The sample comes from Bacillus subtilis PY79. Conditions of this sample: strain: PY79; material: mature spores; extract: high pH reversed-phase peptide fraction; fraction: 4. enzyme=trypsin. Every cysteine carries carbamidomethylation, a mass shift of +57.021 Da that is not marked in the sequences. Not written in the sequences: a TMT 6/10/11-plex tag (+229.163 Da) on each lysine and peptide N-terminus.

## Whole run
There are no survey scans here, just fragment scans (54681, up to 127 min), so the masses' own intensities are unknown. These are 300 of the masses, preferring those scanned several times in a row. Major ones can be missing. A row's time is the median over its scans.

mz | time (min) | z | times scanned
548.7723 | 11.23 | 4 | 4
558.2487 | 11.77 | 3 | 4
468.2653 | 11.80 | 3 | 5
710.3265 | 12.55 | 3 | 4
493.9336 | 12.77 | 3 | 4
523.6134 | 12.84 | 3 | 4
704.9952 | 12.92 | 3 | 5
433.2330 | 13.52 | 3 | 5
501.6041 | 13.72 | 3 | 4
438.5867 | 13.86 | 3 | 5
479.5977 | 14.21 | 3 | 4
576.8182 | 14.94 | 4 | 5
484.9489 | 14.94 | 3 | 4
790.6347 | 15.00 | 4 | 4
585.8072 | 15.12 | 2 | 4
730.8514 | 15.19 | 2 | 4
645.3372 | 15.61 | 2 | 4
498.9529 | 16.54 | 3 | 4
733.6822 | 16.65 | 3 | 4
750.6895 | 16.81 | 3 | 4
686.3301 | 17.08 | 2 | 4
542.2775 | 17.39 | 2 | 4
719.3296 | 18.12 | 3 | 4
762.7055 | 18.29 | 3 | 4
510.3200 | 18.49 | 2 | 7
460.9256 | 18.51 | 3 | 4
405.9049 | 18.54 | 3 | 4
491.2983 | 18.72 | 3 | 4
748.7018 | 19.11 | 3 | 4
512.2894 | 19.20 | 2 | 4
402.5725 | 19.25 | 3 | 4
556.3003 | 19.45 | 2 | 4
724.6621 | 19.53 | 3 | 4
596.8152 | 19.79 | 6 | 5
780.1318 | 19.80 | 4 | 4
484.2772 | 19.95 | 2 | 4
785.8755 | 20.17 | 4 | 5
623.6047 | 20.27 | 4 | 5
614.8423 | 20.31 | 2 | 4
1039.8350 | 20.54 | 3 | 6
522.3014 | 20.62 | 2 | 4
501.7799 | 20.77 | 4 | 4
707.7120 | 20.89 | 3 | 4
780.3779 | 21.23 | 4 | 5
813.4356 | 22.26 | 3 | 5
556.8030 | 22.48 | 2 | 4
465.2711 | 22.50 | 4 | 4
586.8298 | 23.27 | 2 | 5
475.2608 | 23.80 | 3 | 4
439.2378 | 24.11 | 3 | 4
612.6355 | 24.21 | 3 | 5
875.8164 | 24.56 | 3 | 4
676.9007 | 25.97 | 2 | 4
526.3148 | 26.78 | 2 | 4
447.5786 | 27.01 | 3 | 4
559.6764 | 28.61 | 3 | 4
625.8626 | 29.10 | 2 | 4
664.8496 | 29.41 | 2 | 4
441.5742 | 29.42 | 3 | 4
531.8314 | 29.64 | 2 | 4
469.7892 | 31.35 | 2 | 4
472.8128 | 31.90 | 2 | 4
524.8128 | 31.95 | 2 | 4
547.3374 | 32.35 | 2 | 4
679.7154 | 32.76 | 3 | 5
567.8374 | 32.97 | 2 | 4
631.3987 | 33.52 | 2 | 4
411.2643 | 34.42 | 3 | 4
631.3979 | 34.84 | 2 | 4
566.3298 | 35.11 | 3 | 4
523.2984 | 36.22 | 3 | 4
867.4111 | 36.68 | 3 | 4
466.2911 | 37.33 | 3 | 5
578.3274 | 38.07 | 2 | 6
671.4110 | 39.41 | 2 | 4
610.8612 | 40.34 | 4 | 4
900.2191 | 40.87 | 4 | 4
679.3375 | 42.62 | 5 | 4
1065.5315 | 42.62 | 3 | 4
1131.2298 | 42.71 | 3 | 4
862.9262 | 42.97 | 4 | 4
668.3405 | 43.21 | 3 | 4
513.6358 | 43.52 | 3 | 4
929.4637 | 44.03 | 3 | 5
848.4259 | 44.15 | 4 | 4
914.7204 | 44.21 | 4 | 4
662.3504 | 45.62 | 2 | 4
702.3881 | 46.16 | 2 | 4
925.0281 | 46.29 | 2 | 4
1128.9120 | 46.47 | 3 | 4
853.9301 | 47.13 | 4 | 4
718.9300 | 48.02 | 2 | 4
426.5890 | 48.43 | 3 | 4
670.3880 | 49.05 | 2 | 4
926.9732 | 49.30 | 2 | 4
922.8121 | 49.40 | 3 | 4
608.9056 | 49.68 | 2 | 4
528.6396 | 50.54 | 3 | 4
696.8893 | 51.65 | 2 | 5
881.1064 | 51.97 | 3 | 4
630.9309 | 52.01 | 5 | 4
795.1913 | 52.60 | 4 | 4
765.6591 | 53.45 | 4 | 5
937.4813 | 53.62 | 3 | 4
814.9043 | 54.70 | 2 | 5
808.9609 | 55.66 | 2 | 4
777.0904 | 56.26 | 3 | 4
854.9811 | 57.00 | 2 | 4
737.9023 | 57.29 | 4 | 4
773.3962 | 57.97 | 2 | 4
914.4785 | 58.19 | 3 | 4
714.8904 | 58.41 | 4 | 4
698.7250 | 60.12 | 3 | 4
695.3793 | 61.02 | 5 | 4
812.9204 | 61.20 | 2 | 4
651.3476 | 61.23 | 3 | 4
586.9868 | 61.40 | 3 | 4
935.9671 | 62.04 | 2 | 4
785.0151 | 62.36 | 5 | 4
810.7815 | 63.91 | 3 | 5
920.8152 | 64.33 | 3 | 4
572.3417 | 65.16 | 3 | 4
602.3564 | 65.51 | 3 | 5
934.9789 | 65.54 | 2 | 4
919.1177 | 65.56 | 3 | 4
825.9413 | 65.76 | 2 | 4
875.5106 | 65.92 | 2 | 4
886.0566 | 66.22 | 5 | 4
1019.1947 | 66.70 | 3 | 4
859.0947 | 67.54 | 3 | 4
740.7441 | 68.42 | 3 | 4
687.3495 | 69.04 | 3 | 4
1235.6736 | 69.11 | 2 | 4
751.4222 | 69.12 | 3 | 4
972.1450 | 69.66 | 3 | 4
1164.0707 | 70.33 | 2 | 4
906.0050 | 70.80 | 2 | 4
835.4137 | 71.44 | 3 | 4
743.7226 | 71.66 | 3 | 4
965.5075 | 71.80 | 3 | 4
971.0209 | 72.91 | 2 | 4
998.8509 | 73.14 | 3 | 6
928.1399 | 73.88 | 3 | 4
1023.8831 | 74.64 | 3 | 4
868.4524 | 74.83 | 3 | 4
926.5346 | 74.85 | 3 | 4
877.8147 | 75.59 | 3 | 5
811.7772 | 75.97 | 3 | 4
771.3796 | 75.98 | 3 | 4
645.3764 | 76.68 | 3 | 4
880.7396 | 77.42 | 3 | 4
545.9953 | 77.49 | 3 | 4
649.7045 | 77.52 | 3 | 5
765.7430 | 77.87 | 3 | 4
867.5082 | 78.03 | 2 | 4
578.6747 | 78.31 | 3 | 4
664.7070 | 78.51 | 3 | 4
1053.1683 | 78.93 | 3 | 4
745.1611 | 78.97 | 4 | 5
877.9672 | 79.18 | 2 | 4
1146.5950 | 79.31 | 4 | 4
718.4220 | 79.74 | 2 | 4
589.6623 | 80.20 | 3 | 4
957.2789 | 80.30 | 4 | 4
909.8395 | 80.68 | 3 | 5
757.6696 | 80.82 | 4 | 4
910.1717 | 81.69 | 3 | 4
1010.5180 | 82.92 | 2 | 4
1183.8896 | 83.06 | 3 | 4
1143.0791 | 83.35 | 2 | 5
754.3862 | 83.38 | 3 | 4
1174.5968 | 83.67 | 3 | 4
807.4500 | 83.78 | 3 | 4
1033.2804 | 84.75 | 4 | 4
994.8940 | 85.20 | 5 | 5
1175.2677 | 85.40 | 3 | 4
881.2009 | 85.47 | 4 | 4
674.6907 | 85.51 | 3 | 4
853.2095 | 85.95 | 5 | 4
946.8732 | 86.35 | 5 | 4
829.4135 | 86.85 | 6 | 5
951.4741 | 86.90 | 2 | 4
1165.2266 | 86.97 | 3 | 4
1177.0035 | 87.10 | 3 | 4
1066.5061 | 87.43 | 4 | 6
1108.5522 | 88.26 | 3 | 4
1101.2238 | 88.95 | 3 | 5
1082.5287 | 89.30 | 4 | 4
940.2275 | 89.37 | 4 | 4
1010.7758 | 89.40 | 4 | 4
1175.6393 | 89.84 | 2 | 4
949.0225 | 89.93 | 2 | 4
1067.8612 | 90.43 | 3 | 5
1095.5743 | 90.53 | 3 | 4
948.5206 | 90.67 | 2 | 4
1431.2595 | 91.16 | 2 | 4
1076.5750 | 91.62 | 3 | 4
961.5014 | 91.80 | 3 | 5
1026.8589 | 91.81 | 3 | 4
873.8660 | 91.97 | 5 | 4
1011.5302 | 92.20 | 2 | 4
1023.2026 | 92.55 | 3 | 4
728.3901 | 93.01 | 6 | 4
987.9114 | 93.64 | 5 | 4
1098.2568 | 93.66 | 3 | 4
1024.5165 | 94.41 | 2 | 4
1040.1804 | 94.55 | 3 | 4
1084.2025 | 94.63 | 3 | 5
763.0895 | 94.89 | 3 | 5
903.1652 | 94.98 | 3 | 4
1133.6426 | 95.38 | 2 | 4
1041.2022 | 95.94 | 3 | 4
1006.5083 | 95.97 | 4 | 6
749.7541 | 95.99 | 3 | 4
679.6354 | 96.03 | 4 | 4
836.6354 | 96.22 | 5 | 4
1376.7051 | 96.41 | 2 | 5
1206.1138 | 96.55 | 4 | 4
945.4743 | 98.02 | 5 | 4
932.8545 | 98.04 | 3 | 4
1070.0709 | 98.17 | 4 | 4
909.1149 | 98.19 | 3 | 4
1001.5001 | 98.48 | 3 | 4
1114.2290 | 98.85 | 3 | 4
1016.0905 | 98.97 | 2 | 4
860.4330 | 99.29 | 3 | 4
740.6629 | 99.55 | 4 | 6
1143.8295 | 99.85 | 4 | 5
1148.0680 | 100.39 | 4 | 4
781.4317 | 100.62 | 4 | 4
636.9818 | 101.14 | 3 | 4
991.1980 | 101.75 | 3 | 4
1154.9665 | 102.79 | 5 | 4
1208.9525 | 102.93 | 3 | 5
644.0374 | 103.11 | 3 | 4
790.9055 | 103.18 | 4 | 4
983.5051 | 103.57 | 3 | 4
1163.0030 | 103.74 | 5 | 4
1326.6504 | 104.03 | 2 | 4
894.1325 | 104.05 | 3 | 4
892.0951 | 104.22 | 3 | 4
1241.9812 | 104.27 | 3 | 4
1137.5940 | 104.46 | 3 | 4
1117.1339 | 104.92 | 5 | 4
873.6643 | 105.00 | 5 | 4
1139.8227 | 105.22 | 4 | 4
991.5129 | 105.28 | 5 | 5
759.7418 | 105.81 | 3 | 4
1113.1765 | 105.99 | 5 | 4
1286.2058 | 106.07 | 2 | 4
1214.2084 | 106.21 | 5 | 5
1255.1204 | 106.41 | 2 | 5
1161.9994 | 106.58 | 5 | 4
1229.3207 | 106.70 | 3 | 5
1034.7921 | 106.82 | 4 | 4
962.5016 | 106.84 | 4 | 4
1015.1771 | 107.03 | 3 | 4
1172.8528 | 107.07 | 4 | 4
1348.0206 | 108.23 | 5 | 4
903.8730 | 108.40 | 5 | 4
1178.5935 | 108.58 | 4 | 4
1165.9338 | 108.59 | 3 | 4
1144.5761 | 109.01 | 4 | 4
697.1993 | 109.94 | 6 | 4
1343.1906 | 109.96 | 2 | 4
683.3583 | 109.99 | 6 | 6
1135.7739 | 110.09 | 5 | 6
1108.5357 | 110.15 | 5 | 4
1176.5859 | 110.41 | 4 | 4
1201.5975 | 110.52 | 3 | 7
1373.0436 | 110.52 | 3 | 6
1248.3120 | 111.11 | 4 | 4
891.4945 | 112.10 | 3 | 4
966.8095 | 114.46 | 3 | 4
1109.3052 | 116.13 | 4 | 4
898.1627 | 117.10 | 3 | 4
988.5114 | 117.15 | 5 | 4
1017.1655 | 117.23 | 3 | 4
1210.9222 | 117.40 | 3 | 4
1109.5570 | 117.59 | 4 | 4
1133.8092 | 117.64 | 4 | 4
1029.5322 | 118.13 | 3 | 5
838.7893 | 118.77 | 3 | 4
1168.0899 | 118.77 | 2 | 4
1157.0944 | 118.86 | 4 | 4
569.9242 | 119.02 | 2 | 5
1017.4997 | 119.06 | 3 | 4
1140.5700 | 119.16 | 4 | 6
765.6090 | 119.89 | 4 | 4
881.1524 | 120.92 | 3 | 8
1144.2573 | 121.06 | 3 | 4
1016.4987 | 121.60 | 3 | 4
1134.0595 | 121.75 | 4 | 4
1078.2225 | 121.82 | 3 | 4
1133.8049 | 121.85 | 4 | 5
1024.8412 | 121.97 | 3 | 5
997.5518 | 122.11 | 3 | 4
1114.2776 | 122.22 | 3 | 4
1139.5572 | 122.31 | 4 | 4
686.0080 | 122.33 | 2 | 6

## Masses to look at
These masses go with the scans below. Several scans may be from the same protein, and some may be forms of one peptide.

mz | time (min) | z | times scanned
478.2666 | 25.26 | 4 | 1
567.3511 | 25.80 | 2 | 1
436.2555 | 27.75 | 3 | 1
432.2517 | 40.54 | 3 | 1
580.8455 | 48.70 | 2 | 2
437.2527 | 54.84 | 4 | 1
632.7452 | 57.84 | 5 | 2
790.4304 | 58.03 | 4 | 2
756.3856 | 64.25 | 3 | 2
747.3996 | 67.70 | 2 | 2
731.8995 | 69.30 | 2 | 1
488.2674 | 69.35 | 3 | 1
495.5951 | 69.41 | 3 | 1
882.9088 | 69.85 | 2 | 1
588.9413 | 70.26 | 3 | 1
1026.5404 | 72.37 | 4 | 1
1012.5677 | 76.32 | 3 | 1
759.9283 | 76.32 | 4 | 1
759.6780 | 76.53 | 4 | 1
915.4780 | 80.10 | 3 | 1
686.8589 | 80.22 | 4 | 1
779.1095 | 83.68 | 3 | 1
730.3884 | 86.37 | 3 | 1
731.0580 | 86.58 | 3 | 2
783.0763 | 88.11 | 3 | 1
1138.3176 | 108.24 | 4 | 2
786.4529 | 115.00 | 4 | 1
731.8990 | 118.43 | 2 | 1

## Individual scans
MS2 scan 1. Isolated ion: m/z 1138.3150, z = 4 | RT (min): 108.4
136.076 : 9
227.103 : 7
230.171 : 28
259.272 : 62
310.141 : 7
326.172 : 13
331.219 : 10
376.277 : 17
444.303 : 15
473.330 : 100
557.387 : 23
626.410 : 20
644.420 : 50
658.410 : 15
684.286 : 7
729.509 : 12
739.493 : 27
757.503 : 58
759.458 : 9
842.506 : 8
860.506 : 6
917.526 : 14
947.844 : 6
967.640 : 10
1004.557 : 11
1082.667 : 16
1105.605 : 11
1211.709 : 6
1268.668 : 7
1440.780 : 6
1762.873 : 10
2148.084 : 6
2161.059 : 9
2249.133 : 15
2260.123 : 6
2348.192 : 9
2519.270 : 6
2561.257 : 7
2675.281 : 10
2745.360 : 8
ID: TILSLPLDENDEGNPETAVTAENLAYM(ox)IYTSGTTGQPK, carrying a sodium ion in place of a proton (+21.982 Da) at an undetermined site (prob. 90%)
Assigned peaks: 136.076 is imm. Y, 227.103 is internal PE, 230.171 is intact tag, 326.172 is internal PLD, 331.219 is b1+, 376.277 is y1+, 444.303 is b2+, 473.330 is y2+, 557.387 is b3+, 626.410 is b4-H2O+, 644.420 is b4+, 658.410 is y4+, 684.286 is internal PLDEND, 729.509 is a5+, 739.493 is b5-H2O+, 757.503 is b5+, 759.458 is y5+, 860.506 is y6+, 917.526 is y7+, 967.640 is b7+, 1004.557 is y8+, 1082.667 is b8+, 1105.605 is y9+, 1211.709 is b9+, 1268.668 is y10+, 1440.780 is b11+, 1762.873 is b14+, 2161.059 is b18+, 2260.123 is b19+, 2561.257 is b22+, 2675.281 is b23+

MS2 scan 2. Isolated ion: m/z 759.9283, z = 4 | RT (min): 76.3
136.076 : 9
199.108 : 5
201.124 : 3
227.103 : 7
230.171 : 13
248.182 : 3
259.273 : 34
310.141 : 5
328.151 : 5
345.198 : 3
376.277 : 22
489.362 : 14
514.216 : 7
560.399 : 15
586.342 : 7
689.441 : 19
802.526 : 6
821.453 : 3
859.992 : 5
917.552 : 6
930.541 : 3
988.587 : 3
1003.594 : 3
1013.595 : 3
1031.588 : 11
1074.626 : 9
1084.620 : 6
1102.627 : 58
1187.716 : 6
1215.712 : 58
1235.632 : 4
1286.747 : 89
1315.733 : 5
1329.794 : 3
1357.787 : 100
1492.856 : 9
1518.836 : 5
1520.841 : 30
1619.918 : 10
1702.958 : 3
ID: DKGGNTAIAAYVTPETADIEALK isolated at M+1 (prob. 99%)
Assigned peaks: 136.076 is imm. Y, 199.108 is internal TP, 201.124 is internal VT, 227.103 is internal PE, 230.171 is intact tag, 310.141 is internal TPE-H2O, 328.151 is internal TPE, 345.198 is b1+, 376.277 is y1+, 489.362 is y2+, 514.216 is internal PETAD, 560.399 is y3+, 689.441 is y4+, 802.526 is y5+, 917.552 is y6+, 930.541 is b5+, 988.587 is y7+, 1003.594 is a6+, 1031.588 is b6+, 1074.626 is a7+, 1084.620 is b7-H2O+, 1102.627 is b7+, 1187.716 is a8+, 1215.712 is b8+, 1286.747 is b9+, 1315.733 is y10+, 1329.794 is a10+, 1357.787 is b10+, 1492.856 is a11+, 1520.841 is b11+, 1619.918 is b12+, 1702.958 is b13-H2O+

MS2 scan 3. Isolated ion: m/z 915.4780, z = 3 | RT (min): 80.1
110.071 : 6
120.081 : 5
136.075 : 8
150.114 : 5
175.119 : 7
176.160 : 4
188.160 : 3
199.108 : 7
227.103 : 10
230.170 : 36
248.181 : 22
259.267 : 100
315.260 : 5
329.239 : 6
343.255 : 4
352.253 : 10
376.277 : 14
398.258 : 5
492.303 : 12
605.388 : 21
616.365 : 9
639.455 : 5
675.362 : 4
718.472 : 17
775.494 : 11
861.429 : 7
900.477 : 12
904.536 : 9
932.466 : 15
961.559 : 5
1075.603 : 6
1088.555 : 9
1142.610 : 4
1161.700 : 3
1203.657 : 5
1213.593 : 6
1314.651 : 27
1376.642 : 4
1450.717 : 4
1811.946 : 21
ID: VYILGEGNQVQPEGVAGELCVAGR (prob. 99%)
Assigned peaks: 136.075 is imm. Y, 175.119 is y1+, 230.170 is intact tag, 329.239 is b1+, 492.303 is b2+, 605.388 is b3+, 675.362 is y6+, 718.472 is b4+, 775.494 is b5+, 861.429 is y8+, 904.536 is b6+, 932.466 is y9+, 961.559 is b7+, 1075.603 is b8+, 1088.555 is y11+, 1203.657 is b9+, 1314.651 is y13+

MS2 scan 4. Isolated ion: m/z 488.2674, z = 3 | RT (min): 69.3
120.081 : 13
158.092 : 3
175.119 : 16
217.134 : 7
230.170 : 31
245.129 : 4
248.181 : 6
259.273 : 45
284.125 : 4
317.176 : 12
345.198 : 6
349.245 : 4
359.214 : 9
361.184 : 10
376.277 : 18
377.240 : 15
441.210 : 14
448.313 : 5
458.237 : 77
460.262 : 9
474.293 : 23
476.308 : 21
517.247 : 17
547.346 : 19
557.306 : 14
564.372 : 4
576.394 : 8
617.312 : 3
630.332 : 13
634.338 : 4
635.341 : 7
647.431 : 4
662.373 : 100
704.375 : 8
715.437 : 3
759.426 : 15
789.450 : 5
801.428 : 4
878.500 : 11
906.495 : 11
ID: FVADPFVPGER (prob. 99%)
Assigned peaks: 120.081 is imm. F, 158.092 is y1-NH3+, 175.119 is y1+, 217.134 is internal PF-CO, 230.170 is intact tag, 245.129 is internal PF, 284.125 is internal ADP, 349.245 is a1+, 361.184 is y3+, 377.240 is b1+, 441.210 is y4-NH3+, 448.313 is a2+, 458.237 is y4+, 476.308 is b2+, 547.346 is b3+, 557.306 is y5+, 662.373 is b4+, 704.375 is y6+, 759.426 is b5+, 801.428 is y7+, 878.500 is a6+, 906.495 is b6+

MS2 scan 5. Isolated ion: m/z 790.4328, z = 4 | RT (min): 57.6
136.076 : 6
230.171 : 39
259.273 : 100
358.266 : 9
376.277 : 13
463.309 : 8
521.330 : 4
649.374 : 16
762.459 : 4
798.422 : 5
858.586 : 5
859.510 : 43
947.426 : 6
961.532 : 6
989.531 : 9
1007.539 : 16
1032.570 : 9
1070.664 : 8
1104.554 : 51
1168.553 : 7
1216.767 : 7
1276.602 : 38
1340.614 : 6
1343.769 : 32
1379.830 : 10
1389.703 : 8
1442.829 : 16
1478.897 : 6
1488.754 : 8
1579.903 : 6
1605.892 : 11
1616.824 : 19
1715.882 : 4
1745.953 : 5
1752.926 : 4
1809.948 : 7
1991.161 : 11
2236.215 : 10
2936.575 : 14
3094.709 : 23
ID: M(ox)VYREEN(deam)GDIVQVYKPIGESK (prob. 95%)
Assigned peaks: 136.076 is imm. Y, 230.171 is intact tag, 358.266 is y1-H2O+, 376.277 is y1+, 463.309 is y2+, 649.374 is y4+, 762.459 is y5+, 859.510 is y6+, 989.531 is b6-CH4SO+, 1104.554 is b7-CH4SO+, 1168.553 is b7+, 1216.767 is y7+, 1276.602 is b9-CH4SO+, 1340.614 is b9+, 1379.830 is y8+, 1478.897 is y9+, 1488.754 is b11-CH4SO+, 1616.824 is b12-CH4SO+, 1715.882 is b13-CH4SO+, 1991.161 is y14+, 2236.215 is b15-CH4SO+

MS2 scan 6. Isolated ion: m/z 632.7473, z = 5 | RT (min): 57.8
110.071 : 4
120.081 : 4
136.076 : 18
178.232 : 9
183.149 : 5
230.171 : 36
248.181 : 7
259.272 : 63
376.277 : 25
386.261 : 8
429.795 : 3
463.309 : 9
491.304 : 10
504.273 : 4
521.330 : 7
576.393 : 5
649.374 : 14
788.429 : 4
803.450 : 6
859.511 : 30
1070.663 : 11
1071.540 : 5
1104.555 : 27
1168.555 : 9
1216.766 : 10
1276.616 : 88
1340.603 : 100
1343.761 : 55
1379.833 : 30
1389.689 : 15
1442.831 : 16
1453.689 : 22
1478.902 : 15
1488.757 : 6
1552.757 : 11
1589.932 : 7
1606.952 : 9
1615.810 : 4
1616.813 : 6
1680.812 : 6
ID: M(ox)VYREEN(deam)GDIVQVYKPIGESK isolated at M+1 (prob. 90%)
Assigned peaks: 136.076 is imm. Y, 230.171 is intact tag, 376.277 is y1+, 463.309 is y2+, 521.330 is internal YK, 649.374 is y4+, 859.511 is y6+, 1104.555 is b7-CH4SO+, 1168.555 is b7+, 1216.766 is y7+, 1340.603 is b9+, 1379.833 is y8+, 1389.689 is b10-CH4SO+, 1453.689 is b10+, 1478.902 is y9+, 1488.757 is b11-CH4SO+, 1552.757 is b11+, 1589.932 is y10-NH3+, 1606.952 is y10+, 1616.813 is b12-CH4SO+, 1680.812 is b12+

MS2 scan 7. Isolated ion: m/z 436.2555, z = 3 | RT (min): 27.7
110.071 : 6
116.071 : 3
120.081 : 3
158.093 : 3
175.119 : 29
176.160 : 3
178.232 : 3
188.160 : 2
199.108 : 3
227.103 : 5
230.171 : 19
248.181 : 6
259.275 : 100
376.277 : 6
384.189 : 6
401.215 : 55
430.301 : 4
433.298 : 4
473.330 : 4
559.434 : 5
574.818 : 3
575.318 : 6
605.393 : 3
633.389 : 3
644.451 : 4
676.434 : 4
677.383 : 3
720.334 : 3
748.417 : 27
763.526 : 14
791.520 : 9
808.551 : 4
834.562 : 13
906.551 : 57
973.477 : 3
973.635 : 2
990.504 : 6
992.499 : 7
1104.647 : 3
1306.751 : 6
ID: KGFDPER (prob. 99%)
Assigned peaks: 120.081 is imm. F, 158.093 is y1-NH3+, 175.119 is y1+, 199.108 is internal PE-CO, 227.103 is internal PE, 230.171 is intact tag, 384.189 is y3-NH3+, 401.215 is y3+, 559.434 is a1+, 644.451 is b2+, 720.334 is y6+, 763.526 is a3+, 791.520 is b3+, 906.551 is b4+, 1306.751 is p+

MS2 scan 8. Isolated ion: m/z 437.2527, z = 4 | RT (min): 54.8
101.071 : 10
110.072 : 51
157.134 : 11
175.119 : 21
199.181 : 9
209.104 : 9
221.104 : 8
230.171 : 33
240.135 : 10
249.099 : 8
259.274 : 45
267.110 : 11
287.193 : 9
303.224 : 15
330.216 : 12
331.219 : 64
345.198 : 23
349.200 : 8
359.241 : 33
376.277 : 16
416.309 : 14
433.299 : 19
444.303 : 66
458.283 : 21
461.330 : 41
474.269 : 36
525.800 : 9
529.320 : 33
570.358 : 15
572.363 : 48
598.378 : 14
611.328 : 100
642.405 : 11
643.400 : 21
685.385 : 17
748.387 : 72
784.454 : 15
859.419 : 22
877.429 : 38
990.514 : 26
ID: TLQALIEHHDALR (prob. 99%)
Assigned peaks: 101.071 is imm. Q, 110.072 is imm. H, 175.119 is y1+, 230.171 is intact tag, 249.099 is internal EH-H2O, 267.110 is internal EH, 303.224 is a1+, 331.219 is b1+, 359.241 is y3+, 416.309 is a2+, 444.303 is b2+, 474.269 is y4+, 572.363 is b3+, 611.328 is y5+, 643.400 is b4+, 748.387 is y6+, 859.419 is y7-H2O+, 877.429 is y7+, 990.514 is y8+

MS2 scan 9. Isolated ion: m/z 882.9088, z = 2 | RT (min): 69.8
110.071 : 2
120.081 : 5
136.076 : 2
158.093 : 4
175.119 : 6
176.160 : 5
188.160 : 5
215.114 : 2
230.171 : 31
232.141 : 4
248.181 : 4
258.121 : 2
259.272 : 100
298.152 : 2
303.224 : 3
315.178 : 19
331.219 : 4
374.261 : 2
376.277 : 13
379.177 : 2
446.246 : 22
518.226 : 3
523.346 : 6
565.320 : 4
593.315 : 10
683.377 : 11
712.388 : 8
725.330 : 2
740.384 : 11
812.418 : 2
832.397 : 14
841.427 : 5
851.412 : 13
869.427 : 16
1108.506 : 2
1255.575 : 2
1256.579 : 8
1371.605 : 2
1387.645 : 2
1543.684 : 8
ID: TDFFEPSAFDM(ox)GR (prob. 99%)
Assigned peaks: 120.081 is imm. F, 158.093 is y1-NH3+, 175.119 is y1+, 215.114 is y2-NH3+, 230.171 is intact tag, 232.141 is y2+, 303.224 is a1+, 315.178 is y3-CH4SO+, 331.219 is b1+, 379.177 is y3+, 446.246 is b2+, 518.226 is internal PSAFD, 565.320 is a3+, 593.315 is b3+, 712.388 is a4+, 740.384 is b4+, 832.397 is y8-CH4SO+, 841.427 is a5+, 851.412 is b5-H2O+, 869.427 is b5+, 1108.506 is y10-CH4SO+, 1255.575 is y11-CH4SO+

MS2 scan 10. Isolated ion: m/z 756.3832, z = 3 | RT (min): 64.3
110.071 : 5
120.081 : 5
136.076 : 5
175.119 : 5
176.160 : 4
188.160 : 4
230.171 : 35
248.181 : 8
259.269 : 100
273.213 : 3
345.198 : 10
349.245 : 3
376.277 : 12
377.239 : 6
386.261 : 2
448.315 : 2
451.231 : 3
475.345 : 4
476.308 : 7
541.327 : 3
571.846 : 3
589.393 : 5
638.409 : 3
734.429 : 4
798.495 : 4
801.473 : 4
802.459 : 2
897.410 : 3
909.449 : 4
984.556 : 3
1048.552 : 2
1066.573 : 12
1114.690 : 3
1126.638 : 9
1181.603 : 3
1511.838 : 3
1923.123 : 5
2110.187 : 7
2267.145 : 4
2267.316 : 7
ID: FVLSCSYN(deam)EKEFER (prob. 99%)
Assigned peaks: 120.081 is imm. F, 136.076 is imm. Y, 175.119 is y1+, 230.171 is intact tag, 349.245 is a1+, 377.239 is b1+, 448.315 is a2+, 451.231 is y3+, 476.308 is b2+, 589.393 is b3+, 1066.573 is y6+, 1181.603 is y7+, 2267.145 is p+

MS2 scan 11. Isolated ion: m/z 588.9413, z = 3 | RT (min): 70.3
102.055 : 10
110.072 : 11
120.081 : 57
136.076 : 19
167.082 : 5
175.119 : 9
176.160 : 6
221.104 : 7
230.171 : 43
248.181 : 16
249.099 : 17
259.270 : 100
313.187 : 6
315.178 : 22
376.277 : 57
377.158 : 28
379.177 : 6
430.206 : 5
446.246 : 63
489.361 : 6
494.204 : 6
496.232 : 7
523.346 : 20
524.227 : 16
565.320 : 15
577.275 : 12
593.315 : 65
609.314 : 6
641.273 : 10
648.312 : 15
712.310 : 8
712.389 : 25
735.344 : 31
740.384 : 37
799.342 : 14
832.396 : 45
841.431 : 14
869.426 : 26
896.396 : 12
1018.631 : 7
Same neutral mass as scan 9, in a different charge state and at about the same time. Shared peaks include that scan's b2+, b3+, b4+, b5+, y1+ and y3+.
ID: TDFFEPSAFDM(ox)GR (prob. 99%)
Assigned peaks: 102.055 is imm. E, 120.081 is imm. F, 175.119 is y1+, 230.171 is intact tag, 315.178 is y3-CH4SO+, 379.177 is y3+, 430.206 is y4-CH4SO+, 446.246 is b2+, 494.204 is y4+, 565.320 is a3+, 577.275 is y5-CH4SO+, 593.315 is b3+, 641.273 is y5+, 648.312 is y6-CH4SO+, 712.310 is y6+, 712.389 is a4+, 735.344 is y7-CH4SO+, 740.384 is b4+, 799.342 is y7+, 832.396 is y8-CH4SO+, 841.431 is a5+, 869.426 is b5+, 896.396 is y8+

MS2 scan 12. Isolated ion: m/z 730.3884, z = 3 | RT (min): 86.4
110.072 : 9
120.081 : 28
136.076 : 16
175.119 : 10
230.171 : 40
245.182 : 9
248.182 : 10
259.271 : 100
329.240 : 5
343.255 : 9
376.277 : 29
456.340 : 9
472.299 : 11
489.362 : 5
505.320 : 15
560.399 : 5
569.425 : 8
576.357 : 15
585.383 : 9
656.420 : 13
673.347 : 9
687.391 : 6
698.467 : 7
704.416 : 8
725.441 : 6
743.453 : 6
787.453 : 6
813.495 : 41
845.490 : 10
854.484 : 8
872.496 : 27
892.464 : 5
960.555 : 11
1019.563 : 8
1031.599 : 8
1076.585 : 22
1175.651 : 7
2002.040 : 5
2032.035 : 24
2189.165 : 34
ID: ILLEDFASGYM(ox)QAEK (prob. 99%)
Assigned peaks: 120.081 is imm. F, 136.076 is imm. Y, 230.171 is intact tag, 343.255 is b1+, 376.277 is y1+, 456.340 is b2+, 505.320 is y2+, 569.425 is b3+, 576.357 is y3+, 687.391 is y4-NH3+, 698.467 is b4+, 704.416 is y4+, 787.453 is y5-CH4SO+, 813.495 is b5+, 960.555 is b6+, 1031.599 is b7+, 1175.651 is b9+, 2189.165 is p+

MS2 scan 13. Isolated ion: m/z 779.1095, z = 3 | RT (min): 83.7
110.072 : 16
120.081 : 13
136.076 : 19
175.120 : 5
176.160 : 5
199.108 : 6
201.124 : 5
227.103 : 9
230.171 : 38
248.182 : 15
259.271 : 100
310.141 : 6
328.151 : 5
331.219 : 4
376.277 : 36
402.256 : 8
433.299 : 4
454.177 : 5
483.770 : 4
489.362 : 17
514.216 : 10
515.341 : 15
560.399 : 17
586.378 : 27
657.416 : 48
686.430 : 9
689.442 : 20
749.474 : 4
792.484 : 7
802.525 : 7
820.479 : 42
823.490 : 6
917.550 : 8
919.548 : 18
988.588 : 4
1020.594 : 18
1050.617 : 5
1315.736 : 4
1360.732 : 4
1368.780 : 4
ID: TAIAAYVTPETADIEALK (prob. 99%)
Assigned peaks: 136.076 is imm. Y, 199.108 is internal TP, 201.124 is internal VT, 227.103 is internal PE, 230.171 is intact tag, 310.141 is internal TPE-H2O, 328.151 is internal TPE, 331.219 is b1+, 376.277 is y1+, 402.256 is b2+, 489.362 is y2+, 514.216 is internal PETAD, 515.341 is b3+, 560.399 is y3+, 586.378 is b4+, 657.416 is b5+, 689.442 is y4+, 792.484 is a6+, 802.525 is y5+, 820.479 is b6+, 917.550 is y6+, 919.548 is b7+, 988.588 is y7+, 1020.594 is b8+, 1315.736 is y10+

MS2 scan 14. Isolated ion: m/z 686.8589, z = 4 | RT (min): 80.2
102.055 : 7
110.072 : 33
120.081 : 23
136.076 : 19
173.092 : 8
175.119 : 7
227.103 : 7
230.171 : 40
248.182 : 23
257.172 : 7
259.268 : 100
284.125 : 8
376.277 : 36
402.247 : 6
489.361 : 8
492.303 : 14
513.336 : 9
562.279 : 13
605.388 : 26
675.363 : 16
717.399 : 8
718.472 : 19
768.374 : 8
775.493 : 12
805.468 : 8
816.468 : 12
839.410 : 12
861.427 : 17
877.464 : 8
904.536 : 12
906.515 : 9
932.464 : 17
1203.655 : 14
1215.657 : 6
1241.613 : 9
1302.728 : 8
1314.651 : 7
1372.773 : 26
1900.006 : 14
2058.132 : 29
Same neutral mass as scan 3, at another charge and at about the same time. Recurring here: scan 3's b5+, b6+, b9+, y1+, y6+, y8+, y9+ and y13+.
ID: VYILGEGNQVQPEGVAGELCVAGR (prob. 99%)
Assigned peaks: 102.055 is imm. E, 136.076 is imm. Y, 175.119 is y1+, 230.171 is intact tag, 284.125 is internal PEG, 402.247 is y4+, 492.303 is b2+, 562.279 is y5+, 605.388 is b3+, 675.363 is y6+, 718.472 is b4+, 775.493 is b5+, 861.427 is y8+, 904.536 is b6+, 932.464 is y9+, 1203.655 is b9+, 1302.728 is b10+, 1314.651 is y13+

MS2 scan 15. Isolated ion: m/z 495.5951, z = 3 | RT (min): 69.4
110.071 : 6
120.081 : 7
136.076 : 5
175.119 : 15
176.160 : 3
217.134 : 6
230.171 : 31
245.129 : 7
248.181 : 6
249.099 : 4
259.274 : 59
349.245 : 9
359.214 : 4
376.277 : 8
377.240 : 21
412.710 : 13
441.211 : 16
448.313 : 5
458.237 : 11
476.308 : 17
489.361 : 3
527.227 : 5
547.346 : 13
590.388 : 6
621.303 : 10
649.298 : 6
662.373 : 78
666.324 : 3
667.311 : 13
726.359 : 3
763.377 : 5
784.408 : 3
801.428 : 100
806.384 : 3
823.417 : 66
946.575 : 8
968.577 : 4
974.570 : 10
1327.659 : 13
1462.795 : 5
Against scan 4, this peptide measures about 21.98 Da heavier. The peaks in common include that scan's b1+, b2+, b3+, b4+ and y1+. Shifted by that mass: that scan's y6+ to 726.359, y7+ to 823.417.
ID: FVADPFVPGER + a sodium ion in place of a proton (+21.982 Da) (site open) (prob. 90%)
Assigned peaks: 120.081 is imm. F, 175.119 is y1+, 230.171 is intact tag, 349.245 is a1+, 377.240 is b1+, 448.313 is a2+, 476.308 is b2+, 547.346 is b3+, 649.298 is internal PFVPGE(na), 662.373 is b4+, 726.359 is y6+, 806.384 is y7-NH3+, 823.417 is y7+

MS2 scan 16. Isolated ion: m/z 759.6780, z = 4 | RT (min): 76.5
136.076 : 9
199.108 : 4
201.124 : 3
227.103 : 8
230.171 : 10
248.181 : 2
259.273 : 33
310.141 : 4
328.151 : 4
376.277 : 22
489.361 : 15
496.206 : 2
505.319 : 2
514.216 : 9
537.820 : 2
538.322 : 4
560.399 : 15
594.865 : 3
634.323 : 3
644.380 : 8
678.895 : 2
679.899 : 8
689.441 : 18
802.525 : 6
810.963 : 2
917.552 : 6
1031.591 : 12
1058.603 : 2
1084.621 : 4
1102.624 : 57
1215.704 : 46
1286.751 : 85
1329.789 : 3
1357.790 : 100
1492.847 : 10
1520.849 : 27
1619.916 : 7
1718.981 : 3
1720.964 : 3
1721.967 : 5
Relative to scan 13, this peptide measures about 700.38 Da heavier. Shared peaks include scan 13's y1+, y2+, y3+, y4+, y5+ and y6+. Shifted by that mass: that scan's b1+ to 1031.591 (b6+ here), b2+ to 1102.624 (b7+ here), b3+ to 1215.704 (b8+ here), b4+ to 1286.751 (b9+ here), b5+ to 1357.790 (b10+ here).
ID: DKGGNTAIAAYVTPETADIEALK (prob. 99%)
Assigned peaks: 136.076 is imm. Y, 199.108 is internal TP, 201.124 is internal VT, 227.103 is internal PE, 230.171 is intact tag, 310.141 is internal TPE-H2O, 328.151 is internal TPE, 376.277 is y1+, 489.361 is y2+, 514.216 is internal PETAD, 560.399 is y3+, 689.441 is y4+, 802.525 is y5+, 917.552 is y6+, 1031.591 is b6+, 1084.621 is b7-H2O+, 1102.624 is b7+, 1215.704 is b8+, 1286.751 is b9+, 1329.789 is a10+, 1357.790 is b10+, 1492.847 is a11+, 1520.849 is b11+, 1619.916 is b12+, 1720.964 is b13+, 1721.967 is b13+ isotope

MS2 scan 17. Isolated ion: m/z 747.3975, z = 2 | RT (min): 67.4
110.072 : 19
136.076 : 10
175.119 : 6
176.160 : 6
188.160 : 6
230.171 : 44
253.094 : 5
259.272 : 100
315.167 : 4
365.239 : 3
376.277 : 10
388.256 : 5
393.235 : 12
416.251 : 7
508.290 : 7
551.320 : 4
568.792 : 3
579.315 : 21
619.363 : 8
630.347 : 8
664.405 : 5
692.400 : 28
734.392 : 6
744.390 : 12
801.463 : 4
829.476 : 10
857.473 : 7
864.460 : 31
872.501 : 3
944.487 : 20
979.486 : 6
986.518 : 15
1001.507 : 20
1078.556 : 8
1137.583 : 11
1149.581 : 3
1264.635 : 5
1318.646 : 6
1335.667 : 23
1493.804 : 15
ID: WVN(deam)GGIEYIGR (prob. 99%)
Assigned peaks: 136.076 is imm. Y, 175.119 is y1+, 230.171 is intact tag, 388.256 is a1+, 416.251 is b1+, 508.290 is y4+, 630.347 is b3+, 744.390 is b5+, 829.476 is a6+, 857.473 is b6+, 864.460 is y8+, 979.486 is y9+, 986.518 is b7+, 1078.556 is y10+, 1149.581 is b8+, 1493.804 is p+

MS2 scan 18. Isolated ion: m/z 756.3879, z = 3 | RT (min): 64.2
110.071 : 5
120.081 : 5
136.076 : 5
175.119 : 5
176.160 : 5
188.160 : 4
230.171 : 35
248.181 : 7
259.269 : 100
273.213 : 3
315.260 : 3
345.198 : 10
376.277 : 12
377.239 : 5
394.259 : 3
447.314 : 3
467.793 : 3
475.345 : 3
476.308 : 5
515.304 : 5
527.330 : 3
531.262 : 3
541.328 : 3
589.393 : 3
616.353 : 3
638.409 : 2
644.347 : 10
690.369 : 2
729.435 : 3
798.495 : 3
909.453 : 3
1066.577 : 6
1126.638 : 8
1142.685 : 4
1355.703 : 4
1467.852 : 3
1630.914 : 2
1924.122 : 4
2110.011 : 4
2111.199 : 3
ID: FVLSCSYN(deam)EKEFER (prob. 45%) or FVLSCSYNEKEFER isolated at M+1 (prob. 25%) or something unlisted (prob. 30%)
Assigned peaks (best match): 120.081 is imm. F, 136.076 is imm. Y, 175.119 is y1+, 230.171 is intact tag, 377.239 is b1+, 476.308 is b2+, 589.393 is b3+, 1066.577 is y6+

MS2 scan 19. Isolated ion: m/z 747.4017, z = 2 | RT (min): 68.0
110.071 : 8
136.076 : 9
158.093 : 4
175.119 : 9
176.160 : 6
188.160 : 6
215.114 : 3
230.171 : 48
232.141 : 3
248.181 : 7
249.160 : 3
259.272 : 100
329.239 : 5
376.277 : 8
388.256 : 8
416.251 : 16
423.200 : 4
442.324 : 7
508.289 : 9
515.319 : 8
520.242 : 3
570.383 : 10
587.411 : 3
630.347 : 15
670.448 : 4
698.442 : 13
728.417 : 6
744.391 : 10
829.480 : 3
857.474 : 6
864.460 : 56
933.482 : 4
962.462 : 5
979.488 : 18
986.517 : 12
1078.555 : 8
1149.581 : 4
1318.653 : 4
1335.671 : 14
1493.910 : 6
The same precursor as scan 17. Recurring here: scan 17's b6+, b7+, b8+, y1+, y4+, y8+, y9+ and y10+.
ID: WVN(deam)GGIEYIGR (prob. 99%)
Assigned peaks: 136.076 is imm. Y, 158.093 is y1-NH3+, 175.119 is y1+, 215.114 is y2-NH3+, 230.171 is intact tag, 232.141 is y2+, 388.256 is a1+, 416.251 is b1+, 508.289 is y4+, 515.319 is b2+, 630.347 is b3+, 744.391 is b5+, 829.480 is a6+, 857.474 is b6+, 864.460 is y8+, 962.462 is y9-NH3+, 979.488 is y9+, 986.517 is b7+, 1078.555 is y10+, 1149.581 is b8+

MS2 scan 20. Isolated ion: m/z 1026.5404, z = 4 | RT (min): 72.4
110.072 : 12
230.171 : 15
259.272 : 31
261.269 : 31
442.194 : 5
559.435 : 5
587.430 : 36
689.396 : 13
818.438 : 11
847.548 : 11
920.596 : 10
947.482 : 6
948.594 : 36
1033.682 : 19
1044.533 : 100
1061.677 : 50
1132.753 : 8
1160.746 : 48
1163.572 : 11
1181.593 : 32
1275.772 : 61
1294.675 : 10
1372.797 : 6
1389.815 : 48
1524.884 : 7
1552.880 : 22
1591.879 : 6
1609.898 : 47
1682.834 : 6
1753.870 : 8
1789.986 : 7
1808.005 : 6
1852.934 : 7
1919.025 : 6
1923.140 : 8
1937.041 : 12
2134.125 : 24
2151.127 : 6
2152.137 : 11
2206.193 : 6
ID: KPYTLVN(deam)NYGPTENTVVATSAEIHPEEGSLSIGR (prob. 85%) or KPYTLVNN(deam)YGPTENTVVATSAEIHPEEGSLSIGR (prob. 10%)
Assigned peaks (best match): 110.072 is imm. H, 230.171 is intact tag, 442.194 is internal PTEN, 559.435 is a1+, 587.430 is b1+, 689.396 is y7+, 818.438 is y8+, 847.548 is b3+, 920.596 is a4+, 947.482 is y9+, 948.594 is b4+, 1033.682 is a5+, 1044.533 is y10+, 1061.677 is b5+, 1132.753 is a6+, 1160.746 is b6+, 1163.572 is y11-H2O+, 1181.593 is y11+, 1275.772 is b7+, 1294.675 is y12+, 1372.797 is b8-NH3+, 1389.815 is b8+, 1524.884 is a9+, 1552.880 is b9+, 1591.879 is b10-H2O+, 1609.898 is b10+, 1682.834 is y16+, 1753.870 is y17+, 1789.986 is b12-H2O+, 1808.005 is b12+, 1852.934 is y18+, 1919.025 is b13-H2O+, 1937.041 is b13+, 2134.125 is b15-H2O+, 2152.137 is b15+

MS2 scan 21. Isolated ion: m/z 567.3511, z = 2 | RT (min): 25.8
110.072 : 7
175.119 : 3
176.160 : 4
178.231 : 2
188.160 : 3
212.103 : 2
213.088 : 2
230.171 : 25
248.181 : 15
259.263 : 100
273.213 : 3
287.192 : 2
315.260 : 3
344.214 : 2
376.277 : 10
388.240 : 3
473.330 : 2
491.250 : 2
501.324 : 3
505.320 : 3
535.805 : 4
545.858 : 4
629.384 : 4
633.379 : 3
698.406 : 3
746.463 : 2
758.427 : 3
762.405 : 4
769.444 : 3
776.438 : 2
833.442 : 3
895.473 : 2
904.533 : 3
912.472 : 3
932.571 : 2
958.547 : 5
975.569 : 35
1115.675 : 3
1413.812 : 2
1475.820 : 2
ID: GLTGAEK (prob. 70%) or GTLGAEK (prob. 15%)
Assigned peaks (best match): 230.171 is intact tag, 287.192 is b1+, 376.277 is y1+, 473.330 is a3+, 501.324 is b3+, 505.320 is y2+, 629.384 is b5+, 633.379 is y4+, 758.427 is b6+

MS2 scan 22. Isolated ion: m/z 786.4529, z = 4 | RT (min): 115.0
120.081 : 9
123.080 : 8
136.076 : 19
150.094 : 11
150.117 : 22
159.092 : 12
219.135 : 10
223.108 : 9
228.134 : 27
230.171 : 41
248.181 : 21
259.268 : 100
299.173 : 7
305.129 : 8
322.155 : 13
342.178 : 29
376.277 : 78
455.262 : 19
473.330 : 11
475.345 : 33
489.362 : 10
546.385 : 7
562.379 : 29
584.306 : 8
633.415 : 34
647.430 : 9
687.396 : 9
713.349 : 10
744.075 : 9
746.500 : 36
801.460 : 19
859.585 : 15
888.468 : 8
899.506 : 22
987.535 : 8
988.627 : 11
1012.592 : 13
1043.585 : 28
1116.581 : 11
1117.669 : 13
ID: IELSEIEVQLAQLSEVQDAAVTAVK isolated at M+1 (prob. 85%) or something unlisted (prob. 15%)
Assigned peaks: 230.171 is intact tag, 376.277 is y1+, 475.345 is y2+, 546.385 is y3+, 647.430 is y4+, 746.500 is y5+, 801.460 is b5+, 1043.585 is b7+

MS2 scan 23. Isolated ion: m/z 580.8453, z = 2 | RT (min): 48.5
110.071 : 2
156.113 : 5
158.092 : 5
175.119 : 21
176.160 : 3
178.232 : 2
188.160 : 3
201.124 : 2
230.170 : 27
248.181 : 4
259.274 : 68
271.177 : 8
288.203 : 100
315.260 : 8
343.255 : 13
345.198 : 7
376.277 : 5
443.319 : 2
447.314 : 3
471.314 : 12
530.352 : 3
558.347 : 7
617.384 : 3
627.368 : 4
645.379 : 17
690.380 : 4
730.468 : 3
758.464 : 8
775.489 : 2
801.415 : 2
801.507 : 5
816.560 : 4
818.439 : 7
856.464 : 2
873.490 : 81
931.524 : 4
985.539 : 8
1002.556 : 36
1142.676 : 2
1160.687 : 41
ID: LQSSLDLR (prob. 99%)
Assigned peaks: 158.092 is y1-NH3+, 175.119 is y1+, 201.124 is internal SL, 230.170 is intact tag, 271.177 is y2-NH3+, 288.203 is y2+, 315.260 is a1+, 343.255 is b1+, 443.319 is a2+, 471.314 is b2+, 530.352 is a3+, 558.347 is b3+, 617.384 is a4+, 627.368 is b4-H2O+, 645.379 is b4+, 690.380 is y6+, 730.468 is a5+, 758.464 is b5+, 801.415 is y7-NH3+, 818.439 is y7+, 856.464 is b6-NH3+, 873.490 is b6+, 1160.687 is p+

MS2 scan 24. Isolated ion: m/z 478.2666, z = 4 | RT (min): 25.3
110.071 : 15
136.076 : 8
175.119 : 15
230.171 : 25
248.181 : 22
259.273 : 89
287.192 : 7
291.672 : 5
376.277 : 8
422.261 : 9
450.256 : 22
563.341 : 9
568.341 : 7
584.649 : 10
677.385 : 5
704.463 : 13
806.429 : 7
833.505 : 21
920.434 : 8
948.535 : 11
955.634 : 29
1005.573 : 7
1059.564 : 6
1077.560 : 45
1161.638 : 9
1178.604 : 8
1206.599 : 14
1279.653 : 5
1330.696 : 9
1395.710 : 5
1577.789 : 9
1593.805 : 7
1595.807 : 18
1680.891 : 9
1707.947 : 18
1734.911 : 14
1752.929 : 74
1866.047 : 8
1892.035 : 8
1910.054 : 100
ID: GYLNREDETAKR (prob. 99%)
Assigned peaks: 136.076 is imm. Y, 175.119 is y1+, 230.171 is intact tag, 287.192 is b1+, 422.261 is a2+, 450.256 is b2+, 563.341 is b3+, 677.385 is b4+, 704.463 is y4+, 833.505 is y5+, 948.535 is y6+, 1059.564 is y7-H2O+, 1077.560 is b7+, 1178.604 is a8+, 1206.599 is b8+, 1330.696 is y9-NH3+, 1910.054 is p+

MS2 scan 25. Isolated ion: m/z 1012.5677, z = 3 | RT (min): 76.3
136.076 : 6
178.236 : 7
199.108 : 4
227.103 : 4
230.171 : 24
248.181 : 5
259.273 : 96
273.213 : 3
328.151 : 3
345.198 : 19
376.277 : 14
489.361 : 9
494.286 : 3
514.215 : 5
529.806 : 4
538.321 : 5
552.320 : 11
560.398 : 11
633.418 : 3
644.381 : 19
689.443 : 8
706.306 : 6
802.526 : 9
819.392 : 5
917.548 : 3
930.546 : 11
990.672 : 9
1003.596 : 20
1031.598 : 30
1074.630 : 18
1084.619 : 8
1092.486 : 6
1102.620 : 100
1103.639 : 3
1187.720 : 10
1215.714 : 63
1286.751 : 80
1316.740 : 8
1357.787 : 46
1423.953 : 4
The same neutral mass as scan 16, in a different charge state and at about the same time. The peaks in common include that scan's b9+, b10+, y1+, y2+, y3+, y4+, y5+ and y6+.
ID: DKGGNTAIAAYVTPETADIEALK (prob. 99%)
Assigned peaks: 136.076 is imm. Y, 199.108 is internal TP, 227.103 is internal PE, 230.171 is intact tag, 328.151 is internal TPE, 345.198 is b1+, 376.277 is y1+, 489.361 is y2+, 514.215 is internal PETAD, 560.398 is y3+, 689.443 is y4+, 802.526 is y5+, 917.548 is y6+, 930.546 is b5+, 1003.596 is a6+, 1031.598 is b6+, 1074.630 is a7+, 1084.619 is b7-H2O+, 1102.620 is b7+, 1187.720 is a8+, 1215.714 is b8+, 1286.751 is b9+, 1357.787 is b10+

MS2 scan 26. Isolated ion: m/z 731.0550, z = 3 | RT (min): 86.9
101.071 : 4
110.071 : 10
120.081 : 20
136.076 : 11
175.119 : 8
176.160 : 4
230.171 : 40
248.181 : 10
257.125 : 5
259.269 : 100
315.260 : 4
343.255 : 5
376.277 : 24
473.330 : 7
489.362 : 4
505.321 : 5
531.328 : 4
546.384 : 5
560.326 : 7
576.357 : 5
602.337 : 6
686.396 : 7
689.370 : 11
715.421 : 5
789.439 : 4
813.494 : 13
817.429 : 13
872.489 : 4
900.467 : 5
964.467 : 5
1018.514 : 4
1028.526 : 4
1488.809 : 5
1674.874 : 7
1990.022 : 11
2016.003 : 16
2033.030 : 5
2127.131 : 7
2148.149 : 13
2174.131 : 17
ID: ILLEDFASGYM(ox)QAEK isolated at M+2 (prob. 60%) or ILLEDFASGYM(ox)Q(deam)AEK isolated at M+1 (prob. 10%) or something unlisted (prob. 30%)
Assigned peaks (best match): 101.071 is imm. Q, 120.081 is imm. F, 136.076 is imm. Y, 230.171 is intact tag, 315.260 is a1+, 343.255 is b1+, 376.277 is y1+, 505.321 is y2+, 576.357 is y3+, 813.494 is b5+

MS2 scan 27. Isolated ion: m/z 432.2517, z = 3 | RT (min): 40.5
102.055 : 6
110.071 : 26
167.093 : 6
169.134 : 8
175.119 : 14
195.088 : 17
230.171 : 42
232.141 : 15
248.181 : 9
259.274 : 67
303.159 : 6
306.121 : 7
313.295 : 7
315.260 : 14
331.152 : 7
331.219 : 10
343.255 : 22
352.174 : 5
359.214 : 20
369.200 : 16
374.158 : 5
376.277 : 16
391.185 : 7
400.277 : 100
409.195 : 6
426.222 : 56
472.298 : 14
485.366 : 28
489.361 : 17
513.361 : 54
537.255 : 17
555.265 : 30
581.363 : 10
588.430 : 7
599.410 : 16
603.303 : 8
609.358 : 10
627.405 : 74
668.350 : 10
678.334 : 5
ID: IGINLEGHGR (prob. 99%)
Assigned peaks: 102.055 is imm. E, 110.071 is imm. H, 167.093 is internal GH-CO, 175.119 is y1+, 195.088 is internal GH, 230.171 is intact tag, 232.141 is y2+, 315.260 is a1+, 343.255 is b1+, 352.174 is y3-NH3+, 369.200 is y3+, 400.277 is b2+, 409.195 is y4-NH3+, 426.222 is y4+, 485.366 is a3+, 513.361 is b3+, 537.255 is y5-H2O+, 555.265 is y5+, 599.410 is a4+, 627.405 is b4+, 668.350 is y6+

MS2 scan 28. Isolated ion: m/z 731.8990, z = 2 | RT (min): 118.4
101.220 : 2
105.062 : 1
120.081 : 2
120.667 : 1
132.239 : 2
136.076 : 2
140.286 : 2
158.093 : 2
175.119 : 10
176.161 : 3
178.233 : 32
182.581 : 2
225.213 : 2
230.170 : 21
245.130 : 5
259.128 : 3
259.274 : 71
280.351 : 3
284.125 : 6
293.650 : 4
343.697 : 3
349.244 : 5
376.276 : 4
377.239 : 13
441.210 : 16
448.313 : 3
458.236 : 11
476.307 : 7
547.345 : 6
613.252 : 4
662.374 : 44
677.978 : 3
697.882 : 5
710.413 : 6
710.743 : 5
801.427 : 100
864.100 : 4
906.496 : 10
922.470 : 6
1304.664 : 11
Same neutral mass as scan 4, in a different charge state, but 49 min later. Recurring here: that scan's b1+, b2+, b3+, b4+, b6+, y1+, y4+ and y7+.
ID: FVADPFVPGER (prob. 99%)
Assigned peaks: 120.081 is imm. F, 158.093 is y1-NH3+, 175.119 is y1+, 230.170 is intact tag, 245.130 is internal PF, 284.125 is internal ADP, 349.244 is a1+, 377.239 is b1+, 441.210 is y4-NH3+, 448.313 is a2+, 458.236 is y4+, 476.307 is b2+, 547.345 is b3+, 662.374 is b4+, 801.427 is y7+, 906.496 is b6+

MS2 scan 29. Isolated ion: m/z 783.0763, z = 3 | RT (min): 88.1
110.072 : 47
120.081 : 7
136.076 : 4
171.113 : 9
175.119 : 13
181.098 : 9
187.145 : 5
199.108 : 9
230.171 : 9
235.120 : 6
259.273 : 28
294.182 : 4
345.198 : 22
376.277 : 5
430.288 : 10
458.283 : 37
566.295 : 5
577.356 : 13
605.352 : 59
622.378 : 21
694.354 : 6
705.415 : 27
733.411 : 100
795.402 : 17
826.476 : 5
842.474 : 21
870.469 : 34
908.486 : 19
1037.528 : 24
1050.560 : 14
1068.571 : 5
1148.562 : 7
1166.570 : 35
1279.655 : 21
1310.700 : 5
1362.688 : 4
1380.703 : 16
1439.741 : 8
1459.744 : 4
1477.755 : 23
ID: DLFQHPTIEELTQYVER (prob. 99%)
Assigned peaks: 110.072 is imm. H, 120.081 is imm. F, 136.076 is imm. Y, 171.113 is internal PT-CO, 175.119 is y1+, 181.098 is internal PT-H2O, 199.108 is internal PT, 230.171 is intact tag, 235.120 is internal HP, 345.198 is b1+, 430.288 is a2+, 458.283 is b2+, 566.295 is y4+, 577.356 is a3+, 605.352 is b3+, 694.354 is y5+, 705.415 is a4+, 733.411 is b4+, 795.402 is y6+, 842.474 is a5+, 870.469 is b5+, 908.486 is y7+, 1037.528 is y8+, 1050.560 is b7-H2O+, 1068.571 is b7+, 1148.562 is y9-H2O+, 1166.570 is y9+, 1279.655 is y10+, 1310.700 is b9+, 1362.688 is y11-H2O+, 1380.703 is y11+, 1439.741 is b10+, 1459.744 is y12-H2O+, 1477.755 is y12+

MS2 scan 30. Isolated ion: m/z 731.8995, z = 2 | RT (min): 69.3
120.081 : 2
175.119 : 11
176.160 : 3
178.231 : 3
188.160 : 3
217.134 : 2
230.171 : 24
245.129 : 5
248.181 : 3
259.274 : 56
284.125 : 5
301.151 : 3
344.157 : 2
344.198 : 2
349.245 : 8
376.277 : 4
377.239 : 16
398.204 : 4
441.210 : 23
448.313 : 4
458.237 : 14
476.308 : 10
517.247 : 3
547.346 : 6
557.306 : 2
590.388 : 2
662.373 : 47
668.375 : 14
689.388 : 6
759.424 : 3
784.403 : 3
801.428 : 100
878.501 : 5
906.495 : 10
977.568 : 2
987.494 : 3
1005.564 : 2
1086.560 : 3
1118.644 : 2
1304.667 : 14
The same precursor as scan 28, but 49 min earlier. The peaks in common include that scan's b1+, b2+, b3+, b4+, b6+, y1+, y4+ and y7+.
ID: FVADPFVPGER (prob. 99%)
Assigned peaks: 120.081 is imm. F, 175.119 is y1+, 217.134 is internal PF-CO, 230.171 is intact tag, 245.129 is internal PF, 284.125 is internal ADP, 344.157 is y3-NH3+, 344.198 is internal PFV, 349.245 is a1+, 377.239 is b1+, 441.210 is y4-NH3+, 448.313 is a2+, 458.237 is y4+, 476.308 is b2+, 547.346 is b3+, 557.306 is y5+, 662.373 is b4+, 759.424 is b5+, 784.403 is y7-NH3+, 801.428 is y7+, 878.501 is a6+, 906.495 is b6+, 977.568 is a7+, 987.494 is y9+, 1005.564 is b7+, 1086.560 is y10+

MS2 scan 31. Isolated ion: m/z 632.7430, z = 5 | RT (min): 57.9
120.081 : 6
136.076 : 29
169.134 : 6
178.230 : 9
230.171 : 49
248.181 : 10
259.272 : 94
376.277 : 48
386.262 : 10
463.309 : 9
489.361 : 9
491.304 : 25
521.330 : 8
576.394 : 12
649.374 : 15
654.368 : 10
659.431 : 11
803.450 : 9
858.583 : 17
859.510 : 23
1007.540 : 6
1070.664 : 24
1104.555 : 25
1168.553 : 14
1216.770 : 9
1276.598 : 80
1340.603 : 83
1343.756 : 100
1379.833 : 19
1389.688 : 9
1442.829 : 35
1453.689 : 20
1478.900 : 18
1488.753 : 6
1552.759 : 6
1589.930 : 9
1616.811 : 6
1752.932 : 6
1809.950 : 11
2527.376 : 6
ID: M(ox)VYREEN(deam)GDIVQVYKPIGESK isolated at M+1 (prob. 65%) or M(ox)VYREEN(deam)GDIVQ(deam)VYKPIGESK (prob. 20%)
Assigned peaks (best match): 136.076 is imm. Y, 230.171 is intact tag, 376.277 is y1+, 463.309 is y2+, 649.374 is y4+, 859.510 is y6+, 1104.555 is b7-CH4SO+, 1168.553 is b7+, 1216.770 is y7+, 1276.598 is b9-CH4SO+, 1340.603 is b9+, 1379.833 is y8+, 1389.688 is b10-CH4SO+, 1453.689 is b10+, 1478.900 is y9+, 1488.753 is b11-CH4SO+, 1552.759 is b11+, 1589.930 is y10-NH3+, 1616.811 is b12-CH4SO+

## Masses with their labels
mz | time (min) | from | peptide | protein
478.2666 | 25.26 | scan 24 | GYLNREDETAKR | srfAB (or a close relative)
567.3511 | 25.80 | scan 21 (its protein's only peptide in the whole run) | GLTGAEK (uncertain) | addA, if the peptide is right (rests on one peptide)
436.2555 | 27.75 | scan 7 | KGFDPER | srfAB (or a close relative)
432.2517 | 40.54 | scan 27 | IGINLEGHGR | srfAB
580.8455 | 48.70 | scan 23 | LQSSLDLR | srfAB
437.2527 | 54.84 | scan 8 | TLQALIEHHDALR | srfAB (or a close relative)
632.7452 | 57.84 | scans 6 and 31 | M(ox)VYREEN(deam)GDIVQVYKPIGESK isolated at M+1 | srfAB
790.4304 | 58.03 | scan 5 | M(ox)VYREEN(deam)GDIVQVYKPIGESK | srfAB
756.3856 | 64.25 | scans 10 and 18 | FVLSCSYN(deam)EKEFER | srfAB
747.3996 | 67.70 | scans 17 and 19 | WVN(deam)GGIEYIGR | srfAB
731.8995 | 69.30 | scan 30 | FVADPFVPGER | srfAB (or a close relative)
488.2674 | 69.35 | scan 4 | FVADPFVPGER | srfAB (or a close relative)
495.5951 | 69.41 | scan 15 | FVADPFVPGER and a sodium ion in place of a proton (+21.982 Da), position not fixed by the fragments | srfAB (or a close relative)
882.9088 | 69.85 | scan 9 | TDFFEPSAFDM(ox)GR | srfAB
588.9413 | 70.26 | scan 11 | TDFFEPSAFDM(ox)GR | srfAB
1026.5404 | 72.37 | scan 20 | KPYTLVN(deam)NYGPTENTVVATSAEIHPEEGSLSIGR (site uncertain) | srfAB (or a close relative)
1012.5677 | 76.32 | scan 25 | DKGGNTAIAAYVTPETADIEALK | srfAB
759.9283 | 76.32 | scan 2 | DKGGNTAIAAYVTPETADIEALK isolated at M+1 | srfAB
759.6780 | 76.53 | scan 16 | DKGGNTAIAAYVTPETADIEALK | srfAB
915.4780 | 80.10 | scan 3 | VYILGEGNQVQPEGVAGELCVAGR | srfAB (or a close relative)
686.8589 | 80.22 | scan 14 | VYILGEGNQVQPEGVAGELCVAGR | srfAB (or a close relative)
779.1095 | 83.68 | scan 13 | TAIAAYVTPETADIEALK | srfAB
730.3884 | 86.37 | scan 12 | ILLEDFASGYM(ox)QAEK | srfAB
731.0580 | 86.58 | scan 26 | ILLEDFASGYM(ox)QAEK isolated at M+2 (uncertain) | srfAB, if the peptide is right
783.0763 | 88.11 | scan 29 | DLFQHPTIEELTQYVER | srfAB (or a close relative)
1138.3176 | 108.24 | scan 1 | TILSLPLDENDEGNPETAVTAENLAYM(ox)IYTSGTTGQPK, carrying a sodium ion in place of a proton (+21.982 Da) at an undetermined site | srfAB
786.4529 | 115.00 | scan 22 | IELSEIEVQLAQLSEVQDAAVTAVK isolated at M+1 | srfAB (or a close relative)
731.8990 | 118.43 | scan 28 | FVADPFVPGER | srfAB (or a close relative)

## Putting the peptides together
- Scans 1, 2, 3, 4, 5, 6, 7, 8, 9, 10, 11, 12, 13, 14, 15, 16, 17, 19, 20, 22, 23, 24, 25, 27, 28, 29, 30 and 31: 18 peptides of Surfactin synthase subunit 2 (srfAB, Q04747). These scans cover residues 2666-2703, 2816-2849, 2856-2879, 2884-2906, 2916-2926, 2938-2985, 3090-3106, 3151-3157, 3161-3194, 3221-3228, 3262-3276, 3385-3394, 3479-3491 and 3514-3527 of its 3583 residues. 8 of the peptides could also come from a close relative. Scans 18 and 26 may belong here too.